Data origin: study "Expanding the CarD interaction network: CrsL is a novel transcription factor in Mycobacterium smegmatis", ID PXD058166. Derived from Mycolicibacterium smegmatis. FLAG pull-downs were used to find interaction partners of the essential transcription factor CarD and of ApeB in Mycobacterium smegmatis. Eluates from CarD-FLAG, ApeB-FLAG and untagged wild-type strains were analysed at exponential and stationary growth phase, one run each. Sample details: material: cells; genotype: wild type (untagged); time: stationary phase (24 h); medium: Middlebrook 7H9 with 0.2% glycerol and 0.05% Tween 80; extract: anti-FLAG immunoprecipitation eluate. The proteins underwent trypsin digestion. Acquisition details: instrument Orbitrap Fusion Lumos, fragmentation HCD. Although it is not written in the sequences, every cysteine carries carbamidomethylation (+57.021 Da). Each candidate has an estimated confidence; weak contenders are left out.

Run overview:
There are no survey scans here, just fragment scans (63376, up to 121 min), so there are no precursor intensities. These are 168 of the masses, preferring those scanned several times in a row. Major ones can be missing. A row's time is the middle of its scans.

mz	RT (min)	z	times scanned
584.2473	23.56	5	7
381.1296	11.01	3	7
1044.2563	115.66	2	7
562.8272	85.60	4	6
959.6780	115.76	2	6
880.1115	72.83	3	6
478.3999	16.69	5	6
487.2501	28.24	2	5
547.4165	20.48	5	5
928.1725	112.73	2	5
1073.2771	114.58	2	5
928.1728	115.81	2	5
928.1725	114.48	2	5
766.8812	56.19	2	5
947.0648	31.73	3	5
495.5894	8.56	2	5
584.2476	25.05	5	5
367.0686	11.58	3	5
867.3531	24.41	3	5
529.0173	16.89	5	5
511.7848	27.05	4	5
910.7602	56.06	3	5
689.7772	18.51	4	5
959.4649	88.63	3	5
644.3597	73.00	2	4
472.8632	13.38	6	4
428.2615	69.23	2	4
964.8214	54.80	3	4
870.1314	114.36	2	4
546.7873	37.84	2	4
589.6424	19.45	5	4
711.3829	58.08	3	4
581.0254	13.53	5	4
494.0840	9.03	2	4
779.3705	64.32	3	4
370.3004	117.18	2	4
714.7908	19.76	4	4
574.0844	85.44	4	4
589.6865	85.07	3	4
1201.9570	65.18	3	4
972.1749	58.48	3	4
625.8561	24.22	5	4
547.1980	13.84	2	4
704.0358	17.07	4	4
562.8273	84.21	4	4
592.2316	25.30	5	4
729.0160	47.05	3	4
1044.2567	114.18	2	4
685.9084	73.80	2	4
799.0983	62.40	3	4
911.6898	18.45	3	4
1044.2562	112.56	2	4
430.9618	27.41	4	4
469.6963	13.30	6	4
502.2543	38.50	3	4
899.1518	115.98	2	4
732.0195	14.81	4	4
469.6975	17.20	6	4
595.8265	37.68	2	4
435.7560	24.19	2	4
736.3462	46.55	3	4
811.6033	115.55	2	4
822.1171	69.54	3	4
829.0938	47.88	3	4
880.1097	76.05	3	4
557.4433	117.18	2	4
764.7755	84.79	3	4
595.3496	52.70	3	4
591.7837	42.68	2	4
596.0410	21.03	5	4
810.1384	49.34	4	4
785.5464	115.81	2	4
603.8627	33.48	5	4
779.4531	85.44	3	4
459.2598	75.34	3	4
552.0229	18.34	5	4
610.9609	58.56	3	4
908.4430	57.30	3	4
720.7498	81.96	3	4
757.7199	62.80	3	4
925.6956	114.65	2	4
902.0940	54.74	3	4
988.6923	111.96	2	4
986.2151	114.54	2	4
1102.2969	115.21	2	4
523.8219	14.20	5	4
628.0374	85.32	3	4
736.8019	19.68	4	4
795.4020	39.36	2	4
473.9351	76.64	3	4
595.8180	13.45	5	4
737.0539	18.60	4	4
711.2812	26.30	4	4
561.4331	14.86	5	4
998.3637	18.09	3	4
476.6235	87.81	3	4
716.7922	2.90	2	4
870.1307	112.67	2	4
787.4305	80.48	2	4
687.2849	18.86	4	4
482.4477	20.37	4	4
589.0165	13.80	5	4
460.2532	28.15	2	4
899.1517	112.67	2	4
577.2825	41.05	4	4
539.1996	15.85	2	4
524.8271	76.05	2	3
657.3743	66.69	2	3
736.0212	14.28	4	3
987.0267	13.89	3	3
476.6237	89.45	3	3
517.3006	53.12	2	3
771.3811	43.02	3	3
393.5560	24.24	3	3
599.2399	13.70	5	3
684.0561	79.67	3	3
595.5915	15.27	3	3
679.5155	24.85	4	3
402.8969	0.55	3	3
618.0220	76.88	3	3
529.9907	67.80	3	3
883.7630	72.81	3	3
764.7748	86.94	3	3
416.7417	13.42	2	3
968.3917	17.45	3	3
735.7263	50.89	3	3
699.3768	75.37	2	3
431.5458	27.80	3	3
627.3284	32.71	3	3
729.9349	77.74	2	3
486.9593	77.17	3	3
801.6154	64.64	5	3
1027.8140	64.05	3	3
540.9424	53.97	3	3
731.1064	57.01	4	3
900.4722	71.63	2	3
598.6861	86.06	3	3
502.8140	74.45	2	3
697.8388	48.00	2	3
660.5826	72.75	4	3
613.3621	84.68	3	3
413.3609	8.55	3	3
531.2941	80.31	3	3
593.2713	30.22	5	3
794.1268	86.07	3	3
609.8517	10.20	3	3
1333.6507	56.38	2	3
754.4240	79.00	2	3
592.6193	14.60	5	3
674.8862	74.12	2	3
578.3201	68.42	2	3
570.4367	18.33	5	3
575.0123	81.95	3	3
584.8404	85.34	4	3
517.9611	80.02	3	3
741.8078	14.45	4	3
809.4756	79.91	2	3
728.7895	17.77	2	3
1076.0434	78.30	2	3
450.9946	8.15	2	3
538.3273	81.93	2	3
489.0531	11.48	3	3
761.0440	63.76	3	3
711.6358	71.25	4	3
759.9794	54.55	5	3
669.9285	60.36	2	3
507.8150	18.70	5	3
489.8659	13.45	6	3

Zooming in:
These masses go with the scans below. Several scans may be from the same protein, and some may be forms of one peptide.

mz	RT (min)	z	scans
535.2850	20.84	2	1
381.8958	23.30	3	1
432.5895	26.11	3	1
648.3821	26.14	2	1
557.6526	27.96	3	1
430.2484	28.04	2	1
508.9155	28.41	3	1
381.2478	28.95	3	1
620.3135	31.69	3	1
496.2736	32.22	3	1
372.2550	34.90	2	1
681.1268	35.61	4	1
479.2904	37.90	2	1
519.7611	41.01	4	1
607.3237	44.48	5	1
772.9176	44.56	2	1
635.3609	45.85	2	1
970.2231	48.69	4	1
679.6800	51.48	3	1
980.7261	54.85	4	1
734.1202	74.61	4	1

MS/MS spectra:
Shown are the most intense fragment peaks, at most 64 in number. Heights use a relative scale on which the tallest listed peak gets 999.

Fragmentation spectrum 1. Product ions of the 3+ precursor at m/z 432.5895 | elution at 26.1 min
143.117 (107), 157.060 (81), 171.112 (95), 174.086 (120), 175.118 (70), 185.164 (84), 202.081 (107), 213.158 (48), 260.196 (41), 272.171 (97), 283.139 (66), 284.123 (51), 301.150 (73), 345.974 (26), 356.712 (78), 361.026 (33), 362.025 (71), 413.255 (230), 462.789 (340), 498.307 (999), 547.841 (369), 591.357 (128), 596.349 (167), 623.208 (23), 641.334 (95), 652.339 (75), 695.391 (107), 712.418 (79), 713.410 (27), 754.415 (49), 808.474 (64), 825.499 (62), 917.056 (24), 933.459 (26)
Peak identities: 498.307 y(9)++ | 547.841 y(10)++ | 462.789 y(8)++ | 413.255 y(7)++ | 591.357 y(11)++ | 174.086 a(2) | 143.117 int VA-CO | 695.391 y(6)-NH3 | 202.081 b(2) | 272.171 y(2) | 171.112 int VA | 185.164 int VL-CO | 712.418 y(6) | 356.712 y(6)++ | 301.150 b(3) | 175.118 y(1) | 283.139 b(3)-H2O | 808.474 y(7)-NH3 | 825.499 y(7) | 284.123 b(3)-NH3 | 213.158 int VL
Proposed peptide: NSVAVLNAVRPR [99%]
Source protein: ATPases involved in chromosome partitioning (MSMEI_0949, I7G4I1)

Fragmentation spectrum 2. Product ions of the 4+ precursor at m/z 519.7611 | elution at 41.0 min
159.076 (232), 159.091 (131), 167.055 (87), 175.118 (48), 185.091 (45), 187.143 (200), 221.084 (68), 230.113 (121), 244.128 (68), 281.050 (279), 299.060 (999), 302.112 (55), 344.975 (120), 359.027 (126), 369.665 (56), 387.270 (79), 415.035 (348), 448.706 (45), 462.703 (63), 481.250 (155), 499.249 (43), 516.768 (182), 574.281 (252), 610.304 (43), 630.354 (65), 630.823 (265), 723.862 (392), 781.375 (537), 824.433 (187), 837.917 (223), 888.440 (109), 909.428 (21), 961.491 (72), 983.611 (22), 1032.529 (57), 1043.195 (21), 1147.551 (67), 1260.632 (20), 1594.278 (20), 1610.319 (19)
Peak identities: 781.375 y(13)++ | 723.862 y(12)++ | 630.823 y(11)++ | 574.281 y(10)++ | 159.076 b(2) | 837.917 y(14)++ | 824.433 y(7) | 516.768 y(9)++ | 481.250 y(8)++ | 159.091 imm. W | 230.113 b(3) | 888.440 y(15)++ | 387.270 y(3) | 961.491 y(8) | 244.128 int AAT | 1147.551 y(10) | 630.354 y(5) | 1032.529 y(9) | 302.112 int DW | 175.118 y(1) | 1260.632 y(11)
Proposed peptide: SAAATLDWLDAHGHQDLVR [99%]
Source protein: ATPases involved in chromosome partitioning (MSMEI_0949, I7G4I1)

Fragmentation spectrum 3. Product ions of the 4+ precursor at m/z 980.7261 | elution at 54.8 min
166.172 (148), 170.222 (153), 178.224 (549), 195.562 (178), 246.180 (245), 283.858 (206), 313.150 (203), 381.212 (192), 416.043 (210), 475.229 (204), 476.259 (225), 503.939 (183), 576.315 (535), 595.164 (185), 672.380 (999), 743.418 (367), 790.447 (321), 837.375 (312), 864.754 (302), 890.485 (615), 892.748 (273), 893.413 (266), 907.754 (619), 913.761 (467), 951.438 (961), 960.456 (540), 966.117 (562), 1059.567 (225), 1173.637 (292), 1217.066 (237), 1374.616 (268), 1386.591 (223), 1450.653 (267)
Peak identities: 672.380 y(6) | 890.485 y(8) | 743.418 y(7) | 837.375 b(8) | 1173.637 y(11) | 1059.567 y(10)-NH3 | 476.259 y(4)
Proposed peptide: [Acetyl]-SASSEHPVPDSVDVPAPEHPAAETPEAPSVFAPVPGFR [60%]
Source protein: ATPases involved in chromosome partitioning (MSMEI_0949, I7G4I1), if the peptide is right

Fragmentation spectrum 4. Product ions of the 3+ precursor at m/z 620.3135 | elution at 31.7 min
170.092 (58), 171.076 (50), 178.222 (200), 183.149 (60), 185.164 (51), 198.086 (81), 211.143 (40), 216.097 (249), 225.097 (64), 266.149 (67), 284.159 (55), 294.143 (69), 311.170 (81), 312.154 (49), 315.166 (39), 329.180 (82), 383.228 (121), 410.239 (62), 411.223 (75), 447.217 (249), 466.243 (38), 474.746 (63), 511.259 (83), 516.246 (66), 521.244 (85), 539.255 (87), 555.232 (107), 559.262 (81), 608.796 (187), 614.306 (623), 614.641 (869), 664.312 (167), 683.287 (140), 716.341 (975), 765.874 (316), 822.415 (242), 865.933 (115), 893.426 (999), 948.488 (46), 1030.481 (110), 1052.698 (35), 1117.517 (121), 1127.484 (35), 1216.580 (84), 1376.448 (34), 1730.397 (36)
Peak identities: 893.426 y(7) | 716.341 y(12)++ | 614.641 precursor-H2O+++ M+1 | 614.306 precursor-H2O+++ | 765.874 y(13)++ | 447.217 y(7)++ | 216.097 b(2) | 822.415 y(14)++ | 608.796 y(10)++ | 664.312 y(11)-NH3++ | 683.287 y(5) | 1117.517 y(9) | 865.933 y(15)++ | 1030.481 y(8) | 555.232 y(4) | 1216.580 y(10) | 329.180 b(3) | 559.262 y(9)++ | 198.086 b(2)-H2O | 311.170 b(3)-H2O | 411.223 b(4)-NH3 | 225.097 int SH | 474.746 b(9)-H2O++ | 410.239 b(4)-H2O | 183.149 int PL-CO | 312.154 b(3)-NH3 | 948.488 b(9)-H2O | 211.143 int PL | 315.166 int VSQ
Proposed peptide: QSLVSQVSHPLQGCYR [99%]
Source protein: ATPases involved in chromosome partitioning (MSMEI_0949, I7G4I1)

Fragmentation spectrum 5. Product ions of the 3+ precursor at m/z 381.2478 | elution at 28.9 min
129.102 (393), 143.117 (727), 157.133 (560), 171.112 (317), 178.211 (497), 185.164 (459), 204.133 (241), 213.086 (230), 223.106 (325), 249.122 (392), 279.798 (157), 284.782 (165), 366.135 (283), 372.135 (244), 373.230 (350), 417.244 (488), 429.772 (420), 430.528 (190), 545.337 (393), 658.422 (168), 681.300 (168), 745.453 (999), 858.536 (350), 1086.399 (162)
Peak identities: 745.453 y(8) | 143.117 int AV-CO | 157.133 a(2) | 417.244 y(5) | 429.772 y(9)++ | 129.102 y(1)-H2O | 545.337 y(6) | 858.536 y(9) | 373.230 y(8)++ | 171.112 int AV | 204.133 y(2) | 658.422 y(7)
Proposed peptide: IAVLSLKGGVGK [99%]
Source protein: ATPases involved in chromosome partitioning (MSMEI_0949, I7G4I1)

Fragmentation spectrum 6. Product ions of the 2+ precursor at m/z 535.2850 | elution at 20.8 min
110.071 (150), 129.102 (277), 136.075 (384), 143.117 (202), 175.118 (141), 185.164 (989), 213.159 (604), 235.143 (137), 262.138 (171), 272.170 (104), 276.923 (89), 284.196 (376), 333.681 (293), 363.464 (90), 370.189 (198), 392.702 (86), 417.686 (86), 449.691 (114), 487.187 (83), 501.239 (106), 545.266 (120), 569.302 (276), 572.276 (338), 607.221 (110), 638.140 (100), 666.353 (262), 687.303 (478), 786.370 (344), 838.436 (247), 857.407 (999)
Peak identities: 857.407 y(8) | 185.164 a(2) | 213.159 b(2) | 687.303 y(6) | 284.196 b(3) | 786.370 y(7) | 572.276 y(5) | 175.118 y(1) | 501.239 y(4)
Proposed peptide: VIAVDANPDR [99%]
Source protein: ATPases involved in chromosome partitioning (MSMEI_0949, I7G4I1)
Probably mixed in: SARTEPPVVPPAEPR, charge 3, m/z 534.96; its peaks: 272.170 y(2) | 545.266 b(5) | 569.302 y(5) | 666.353 y(6) | 838.436 b(8)

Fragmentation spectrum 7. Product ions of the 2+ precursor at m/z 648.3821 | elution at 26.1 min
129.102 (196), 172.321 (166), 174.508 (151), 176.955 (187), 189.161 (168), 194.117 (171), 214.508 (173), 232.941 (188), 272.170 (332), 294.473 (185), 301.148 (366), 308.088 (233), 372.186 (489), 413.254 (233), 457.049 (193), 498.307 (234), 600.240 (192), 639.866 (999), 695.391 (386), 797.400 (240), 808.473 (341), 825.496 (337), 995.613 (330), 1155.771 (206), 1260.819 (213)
Same neutral mass as scan 1, at another charge and at about the same time. Recurring here: that scan's b(3), y(2), y(7), y(7)++ and y(9)++.
Peak identities: 639.866 precursor-NH3++ | 372.186 b(4) | 695.391 y(6)-NH3 | 301.148 b(3) | 808.473 y(7)-NH3 | 825.496 y(7) | 272.170 y(2) | 995.613 y(9) | 498.307 y(9)++ | 413.254 y(7)++
Proposed peptide: NSVAVLNAVRPR [90%]
Source protein: ATPases involved in chromosome partitioning (MSMEI_0949, I7G4I1)

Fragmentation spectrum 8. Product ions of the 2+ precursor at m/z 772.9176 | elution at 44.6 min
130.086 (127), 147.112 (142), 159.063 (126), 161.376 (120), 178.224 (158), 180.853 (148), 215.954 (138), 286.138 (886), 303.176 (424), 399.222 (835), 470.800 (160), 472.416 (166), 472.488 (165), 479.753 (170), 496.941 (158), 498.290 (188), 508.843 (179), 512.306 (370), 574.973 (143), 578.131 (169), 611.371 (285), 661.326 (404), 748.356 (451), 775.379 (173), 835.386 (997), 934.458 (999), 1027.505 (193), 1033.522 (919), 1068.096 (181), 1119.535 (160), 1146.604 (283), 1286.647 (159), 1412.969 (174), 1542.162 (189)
Peak identities: 934.458 y(10) | 835.386 y(9) | 1033.522 y(11) | 286.138 b(3) | 399.222 b(4) | 748.356 y(8) | 303.176 y(3) | 661.326 y(7) | 512.306 b(5) | 611.371 b(6) | 1146.604 y(12)
Proposed peptide: ADVLIVVSSGSVDGAR [99%]
Source protein: ATPases involved in chromosome partitioning (MSMEI_0949, I7G4I1)

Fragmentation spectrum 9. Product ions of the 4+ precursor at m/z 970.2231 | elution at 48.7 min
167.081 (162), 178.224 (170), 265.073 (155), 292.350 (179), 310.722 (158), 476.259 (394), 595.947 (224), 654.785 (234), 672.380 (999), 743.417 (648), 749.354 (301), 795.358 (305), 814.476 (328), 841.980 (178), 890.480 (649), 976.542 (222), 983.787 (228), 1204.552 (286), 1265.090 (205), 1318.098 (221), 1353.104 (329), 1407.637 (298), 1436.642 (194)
Peak identities: 672.380 y(6) | 890.480 y(8) | 743.417 y(7) | 476.259 y(4) | 1353.104 b(27)++ | 795.358 b(8) | 1407.637 b(14) | 1204.552 b(24)++ | 654.785 b(13)++
Proposed peptide: SASSEHPVPDSVDVPAPEHPAAETPEAPSVFAPVPGFR [60%]
Source protein: ATPases involved in chromosome partitioning (MSMEI_0949, I7G4I1), if the peptide is right

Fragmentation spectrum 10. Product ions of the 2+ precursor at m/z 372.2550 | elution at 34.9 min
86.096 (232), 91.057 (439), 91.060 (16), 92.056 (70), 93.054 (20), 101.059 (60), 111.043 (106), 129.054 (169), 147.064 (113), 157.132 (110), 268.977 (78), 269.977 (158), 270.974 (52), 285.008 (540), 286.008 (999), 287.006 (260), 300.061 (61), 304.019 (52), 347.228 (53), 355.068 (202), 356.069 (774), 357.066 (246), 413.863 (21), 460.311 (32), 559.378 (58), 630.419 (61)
Peak identities: 86.096 imm. L/I | 157.132 a(2) | 630.419 y(6) | 559.378 y(5) | 347.228 y(3) | 460.311 y(4)
Proposed peptide: IAVLSLK [80%]
Source protein: ATPases involved in chromosome partitioning (MSMEI_0949, I7G4I1), if the peptide is right

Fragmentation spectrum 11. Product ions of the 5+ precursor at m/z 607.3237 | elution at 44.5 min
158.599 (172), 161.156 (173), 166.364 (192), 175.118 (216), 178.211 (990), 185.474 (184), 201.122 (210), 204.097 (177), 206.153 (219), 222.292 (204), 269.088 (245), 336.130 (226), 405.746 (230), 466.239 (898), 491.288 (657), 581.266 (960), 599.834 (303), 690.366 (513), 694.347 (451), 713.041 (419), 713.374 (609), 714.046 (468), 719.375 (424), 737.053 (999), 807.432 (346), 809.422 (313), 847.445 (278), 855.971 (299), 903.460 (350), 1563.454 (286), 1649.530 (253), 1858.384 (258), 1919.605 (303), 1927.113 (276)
Peak identities: 581.266 y(5) | 466.239 y(4) | 694.347 y(6) | 807.432 y(7) | 809.422 b(7) | 855.971 b(15)++ | 175.118 y(1)
Proposed peptide: QARPENIIVGIRPEHIEDSALLDGYAR [90%]
Source protein: Trehalose import ATP-binding protein SugC (sugC, I7FJ82)

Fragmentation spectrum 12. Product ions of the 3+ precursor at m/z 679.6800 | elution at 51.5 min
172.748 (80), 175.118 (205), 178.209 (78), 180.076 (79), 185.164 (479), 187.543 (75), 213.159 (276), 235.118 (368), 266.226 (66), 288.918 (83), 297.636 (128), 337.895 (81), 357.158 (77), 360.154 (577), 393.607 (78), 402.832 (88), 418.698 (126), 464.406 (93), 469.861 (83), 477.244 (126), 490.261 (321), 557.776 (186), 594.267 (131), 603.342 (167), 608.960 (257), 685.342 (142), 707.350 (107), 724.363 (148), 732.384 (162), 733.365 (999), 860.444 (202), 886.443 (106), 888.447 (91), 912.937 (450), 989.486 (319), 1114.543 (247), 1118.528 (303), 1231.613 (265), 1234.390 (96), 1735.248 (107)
Peak identities: 733.365 y(13)++ | 360.154 int PFD | 185.164 a(2) | 912.937 y(16)++ | 235.118 int PH | 490.261 y(4) | 989.486 y(9) | 1118.528 y(10) | 213.159 b(2) | 1231.613 y(11) | 608.960 y(16)+++ | 175.118 y(1) | 860.444 y(8) | 603.342 y(5) | 732.384 y(6) | 724.363 y(13)-H2O++ | 594.267 int PFDPH | 477.244 int PHLE | 707.350 int PFDPHL
Proposed peptide: LVPFDPHLEEGAEISLDR [99%]
Source protein: ATPases involved in chromosome partitioning (MSMEI_0949, I7G4I1)

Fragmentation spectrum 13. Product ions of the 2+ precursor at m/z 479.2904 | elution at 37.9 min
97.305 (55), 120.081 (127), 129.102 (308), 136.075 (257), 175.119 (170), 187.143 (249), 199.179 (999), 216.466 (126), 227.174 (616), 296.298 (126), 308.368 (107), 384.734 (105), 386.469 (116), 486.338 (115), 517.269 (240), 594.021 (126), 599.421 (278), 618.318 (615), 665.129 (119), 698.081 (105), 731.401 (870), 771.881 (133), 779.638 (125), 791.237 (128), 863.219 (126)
Peak identities: 199.179 a(2) | 731.401 y(7) | 227.174 b(2) | 618.318 y(6) | 517.269 y(5) | 175.119 y(1)
Proposed peptide: LIITGLGDR [98%]
Source protein: AB hydrolase-1 domain-containing protein (MSMEG_0625, A0QQ49)

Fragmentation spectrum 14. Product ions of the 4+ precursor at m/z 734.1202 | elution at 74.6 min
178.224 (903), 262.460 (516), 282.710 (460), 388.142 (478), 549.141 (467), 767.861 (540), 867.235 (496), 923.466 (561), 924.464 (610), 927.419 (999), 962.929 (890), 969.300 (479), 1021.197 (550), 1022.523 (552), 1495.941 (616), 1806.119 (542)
Peak identities: 927.419 y(20)++ | 962.929 y(21)++ | 1022.523 b(21)++ | 767.861 y(17)++
Proposed peptide: EALLELAAVVAGDFGSDRTGALGGADSAGSR [60%]
Source protein: ATPases involved in chromosome partitioning (MSMEI_0949, I7G4I1), if the peptide is right

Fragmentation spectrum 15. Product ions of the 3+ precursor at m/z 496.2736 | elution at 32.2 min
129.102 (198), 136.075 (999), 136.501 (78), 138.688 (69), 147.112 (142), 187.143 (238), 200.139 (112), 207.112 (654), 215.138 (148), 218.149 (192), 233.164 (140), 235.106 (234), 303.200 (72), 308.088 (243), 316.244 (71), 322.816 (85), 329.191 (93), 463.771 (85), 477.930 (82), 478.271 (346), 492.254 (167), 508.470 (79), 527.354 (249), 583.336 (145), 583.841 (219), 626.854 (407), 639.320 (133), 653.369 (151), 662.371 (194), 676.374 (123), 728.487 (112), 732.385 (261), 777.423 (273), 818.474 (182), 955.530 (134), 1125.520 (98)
Peak identities: 136.075 imm. Y | 207.112 a(2) | 626.854 y(11)++ | 478.271 y(8)++ | 527.354 y(5) | 235.106 b(2) | 129.102 y(1)-H2O | 662.371 y(12)++ | 218.149 y(2) | 818.474 y(7) | 653.369 y(12)-H2O++ | 583.336 y(10)++ | 147.112 y(1) | 955.530 y(8) | 639.320 int PLHYQ | 200.139 y(2)-H2O
Proposed peptide: YASPLHYQPLVAK [99%]
Source protein: AB hydrolase-1 domain-containing protein (MSMEG_0625, A0QQ49)

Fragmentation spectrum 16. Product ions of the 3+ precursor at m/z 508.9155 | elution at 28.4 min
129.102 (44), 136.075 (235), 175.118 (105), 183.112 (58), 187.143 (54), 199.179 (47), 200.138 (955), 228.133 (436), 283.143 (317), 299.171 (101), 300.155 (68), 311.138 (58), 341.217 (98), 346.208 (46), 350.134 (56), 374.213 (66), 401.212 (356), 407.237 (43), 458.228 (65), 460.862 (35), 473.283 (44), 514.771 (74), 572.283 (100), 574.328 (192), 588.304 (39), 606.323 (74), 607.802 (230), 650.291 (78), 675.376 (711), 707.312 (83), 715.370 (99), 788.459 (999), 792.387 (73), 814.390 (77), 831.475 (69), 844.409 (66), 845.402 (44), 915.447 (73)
Peak identities: 401.212 y(3) | 283.143 a(2) | 136.075 imm. Y | 607.802 y(11)++ | 175.118 y(1) | 572.283 y(10)++ | 715.370 y(6) | 514.771 y(9)++ | 915.447 y(8) | 300.155 int ADL | 844.409 y(7) | 458.228 y(8)++ | 311.138 b(2) | 350.134 int YAD
Proposed peptide: FYADLAEAKDPER [99%]
Source protein: AB hydrolase-1 domain-containing protein (MSMEG_0625, A0QQ49)
Probably mixed in: NIITTVAQR, charge 2, m/z 508.30; its peaks: 228.133 b(2) | 341.217 b(3) | 374.213 y(3) | 473.283 y(4) | 574.328 y(5) | 675.376 y(6) | 788.459 y(7)

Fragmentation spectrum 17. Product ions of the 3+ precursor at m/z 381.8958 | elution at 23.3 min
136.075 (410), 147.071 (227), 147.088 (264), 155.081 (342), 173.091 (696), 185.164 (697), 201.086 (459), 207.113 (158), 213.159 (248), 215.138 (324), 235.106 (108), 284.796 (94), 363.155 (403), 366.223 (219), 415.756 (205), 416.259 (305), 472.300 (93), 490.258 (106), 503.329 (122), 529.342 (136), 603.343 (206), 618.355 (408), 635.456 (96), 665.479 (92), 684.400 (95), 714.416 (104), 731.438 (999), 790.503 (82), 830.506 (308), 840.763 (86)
Peak identities: 731.438 y(6) | 185.164 int IV-CO | 173.091 a(2) | 201.086 b(2) | 618.355 y(5) | 830.506 y(7) | 213.159 int IV | 366.223 y(6)++ | 415.756 y(7)++ | 503.329 y(4) | 714.416 y(6)-NH3 | 472.300 y(8)++
Proposed peptide: AEIVLDRVTK [99%]
Source protein: Trehalose import ATP-binding protein SugC (sugC, I7FJ82)

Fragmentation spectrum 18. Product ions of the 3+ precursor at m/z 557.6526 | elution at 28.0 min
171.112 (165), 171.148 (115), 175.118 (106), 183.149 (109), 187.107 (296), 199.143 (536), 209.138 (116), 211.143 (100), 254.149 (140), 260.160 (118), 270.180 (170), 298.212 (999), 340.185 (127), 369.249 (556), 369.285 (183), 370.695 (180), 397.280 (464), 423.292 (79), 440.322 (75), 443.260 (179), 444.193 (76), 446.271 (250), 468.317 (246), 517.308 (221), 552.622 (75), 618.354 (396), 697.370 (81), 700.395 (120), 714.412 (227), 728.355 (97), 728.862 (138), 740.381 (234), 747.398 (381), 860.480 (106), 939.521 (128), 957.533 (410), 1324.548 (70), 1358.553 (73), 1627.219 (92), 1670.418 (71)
Peak identities: 957.533 y(9) | 618.354 y(6) | 747.398 y(7) | 446.271 y(4) | 714.412 b(7) | 517.308 y(5) | 443.260 int SQKV | 254.149 b(3)-H2O | 939.521 y(9)-H2O | 340.185 int PLE | 700.395 y(13)++ | 175.118 y(1) | 860.480 y(8)
Proposed peptide: GTLSQKVPLETAATVR [99%]
Source protein: ATPases involved in chromosome partitioning (MSMEI_0949, I7G4I1)

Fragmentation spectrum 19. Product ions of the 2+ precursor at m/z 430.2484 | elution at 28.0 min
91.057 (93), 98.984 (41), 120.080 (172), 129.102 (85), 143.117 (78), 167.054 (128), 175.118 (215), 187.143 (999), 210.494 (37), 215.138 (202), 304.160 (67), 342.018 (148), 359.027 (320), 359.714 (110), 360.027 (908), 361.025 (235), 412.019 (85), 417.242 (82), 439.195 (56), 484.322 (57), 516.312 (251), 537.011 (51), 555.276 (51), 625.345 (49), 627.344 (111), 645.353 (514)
Peak identities: 187.143 a(2) | 645.353 y(5) | 516.312 y(4) | 175.118 y(1) | 215.138 b(2) | 627.344 y(5)-H2O | 417.242 y(3) | 304.160 y(2)
Proposed peptide: TLEVLER [99%]
Source protein: ATPases involved in chromosome partitioning (MSMEI_0949, I7G4I1)

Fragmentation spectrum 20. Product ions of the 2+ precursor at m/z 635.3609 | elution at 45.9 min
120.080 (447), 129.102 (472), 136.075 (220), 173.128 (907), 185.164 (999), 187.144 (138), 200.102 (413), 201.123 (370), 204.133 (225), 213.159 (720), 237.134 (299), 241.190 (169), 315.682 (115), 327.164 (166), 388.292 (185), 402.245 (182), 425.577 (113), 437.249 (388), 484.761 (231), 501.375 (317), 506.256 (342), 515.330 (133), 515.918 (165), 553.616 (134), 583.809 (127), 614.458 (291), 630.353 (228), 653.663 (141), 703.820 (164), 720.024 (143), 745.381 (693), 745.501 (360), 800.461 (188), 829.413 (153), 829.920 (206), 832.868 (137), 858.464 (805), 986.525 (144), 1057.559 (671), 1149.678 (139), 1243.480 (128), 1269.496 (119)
Peak identities: 185.164 a(2) | 858.464 y(7) | 213.159 b(2) | 745.381 y(6) | 1057.559 y(9) | 484.761 y(8)-H2O++ | 630.353 y(5) | 402.245 y(3) | 986.525 y(8) | 515.330 y(4) | 315.682 y(5)++
Proposed peptide: LVAQLDDLNLR [99%]
Source protein: L-glutamine synthetase (MSMEI_5228, I7G7H0)

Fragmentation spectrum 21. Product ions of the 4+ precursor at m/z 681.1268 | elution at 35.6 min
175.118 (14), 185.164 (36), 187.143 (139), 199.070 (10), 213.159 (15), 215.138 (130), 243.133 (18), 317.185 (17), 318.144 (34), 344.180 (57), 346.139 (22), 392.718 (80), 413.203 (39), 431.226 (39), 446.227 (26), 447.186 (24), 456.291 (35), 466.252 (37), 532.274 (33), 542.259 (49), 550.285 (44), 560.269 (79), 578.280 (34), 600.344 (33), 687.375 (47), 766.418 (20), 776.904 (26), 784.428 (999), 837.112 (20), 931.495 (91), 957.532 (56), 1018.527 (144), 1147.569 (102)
Peak identities: 957.532 y(9) | 185.164 a(2) | 600.344 y(6)-H2O | 837.112 y(24)+++ | 213.159 b(2) | 175.118 y(1)
Proposed peptide: VIAVDANPDRGTLSQKVPLETAATVR [60%]
Source protein: ATPases involved in chromosome partitioning (MSMEI_0949, I7G4I1), if the peptide is right
Probably mixed in: TLESFPSGSPAIR, charge 2, m/z 681.36; its peaks: 215.138 b(2) | 344.180 b(3) | 456.291 y(4) | 578.280 b(5) | 687.375 y(7) | 784.428 y(8) | 931.495 y(9) | 1018.527 y(10) | 1147.569 y(11)

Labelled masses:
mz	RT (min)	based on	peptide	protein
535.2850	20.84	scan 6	VIAVDANPDR	ATPases involved in chromosome partitioning (I7G4I1)
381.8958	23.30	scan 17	AEIVLDRVTK	sugC
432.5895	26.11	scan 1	NSVAVLNAVRPR	ATPases involved in chromosome partitioning (I7G4I1)
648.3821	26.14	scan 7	NSVAVLNAVRPR	ATPases involved in chromosome partitioning (I7G4I1)
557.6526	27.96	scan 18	GTLSQKVPLETAATVR	ATPases involved in chromosome partitioning (I7G4I1)
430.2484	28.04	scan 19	TLEVLER	ATPases involved in chromosome partitioning (I7G4I1)
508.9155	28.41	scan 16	FYADLAEAKDPER	AB hydrolase-1 domain-containing protein (A0QQ49)
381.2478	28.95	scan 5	IAVLSLKGGVGK	ATPases involved in chromosome partitioning (I7G4I1)
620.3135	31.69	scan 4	QSLVSQVSHPLQGCYR	ATPases involved in chromosome partitioning (I7G4I1)
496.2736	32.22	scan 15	YASPLHYQPLVAK	AB hydrolase-1 domain-containing protein (A0QQ49)
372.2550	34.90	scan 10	IAVLSLK (uncertain)	ATPases involved in chromosome partitioning (I7G4I1), if the peptide is right
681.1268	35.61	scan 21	VIAVDANPDRGTLSQKVPLETAATVR (uncertain)	ATPases involved in chromosome partitioning (I7G4I1), if the peptide is right
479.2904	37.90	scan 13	LIITGLGDR	AB hydrolase-1 domain-containing protein (A0QQ49)
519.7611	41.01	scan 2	SAAATLDWLDAHGHQDLVR	ATPases involved in chromosome partitioning (I7G4I1)
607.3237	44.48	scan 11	QARPENIIVGIRPEHIEDSALLDGYAR	sugC
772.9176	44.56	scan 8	ADVLIVVSSGSVDGAR	ATPases involved in chromosome partitioning (I7G4I1)
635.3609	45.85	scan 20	LVAQLDDLNLR	L-glutamine synthetase (I7G7H0)
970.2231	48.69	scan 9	SASSEHPVPDSVDVPAPEHPAAETPEAPSVFAPVPGFR (uncertain)	ATPases involved in chromosome partitioning (I7G4I1), if the peptide is right
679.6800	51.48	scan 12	LVPFDPHLEEGAEISLDR	ATPases involved in chromosome partitioning (I7G4I1)
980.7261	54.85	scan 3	[Acetyl]-SASSEHPVPDSVDVPAPEHPAAETPEAPSVFAPVPGFR (uncertain)	ATPases involved in chromosome partitioning (I7G4I1), if the peptide is right
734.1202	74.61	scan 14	EALLELAAVVAGDFGSDRTGALGGADSAGSR (uncertain)	ATPases involved in chromosome partitioning (I7G4I1), if the peptide is right

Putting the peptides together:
- Scans 1, 2, 4, 5, 6, 7, 8, 12, 18 and 19: 9 peptides of ATPases involved in chromosome partitioning (MSMEI_0949, I7G4I1). These scans cover residues 162-189, 208-233, 282-288, 313-359 and 381-398 of its 442 residues. Scans 3, 9, 10, 14 and 21 may belong here too.
- Scans 11 and 17: 2 peptides of Trehalose import ATP-binding protein SugC (sugC, I7FJ82). These scans cover residues 2-11 and 276-302 of its 406 residues.
- Scans 13, 15 and 16: 3 peptides of AB hydrolase-1 domain-containing protein (MSMEG_0625, A0QQ49). These scans cover residues 87-99, 326-338 and 342-350 of its 399 residues.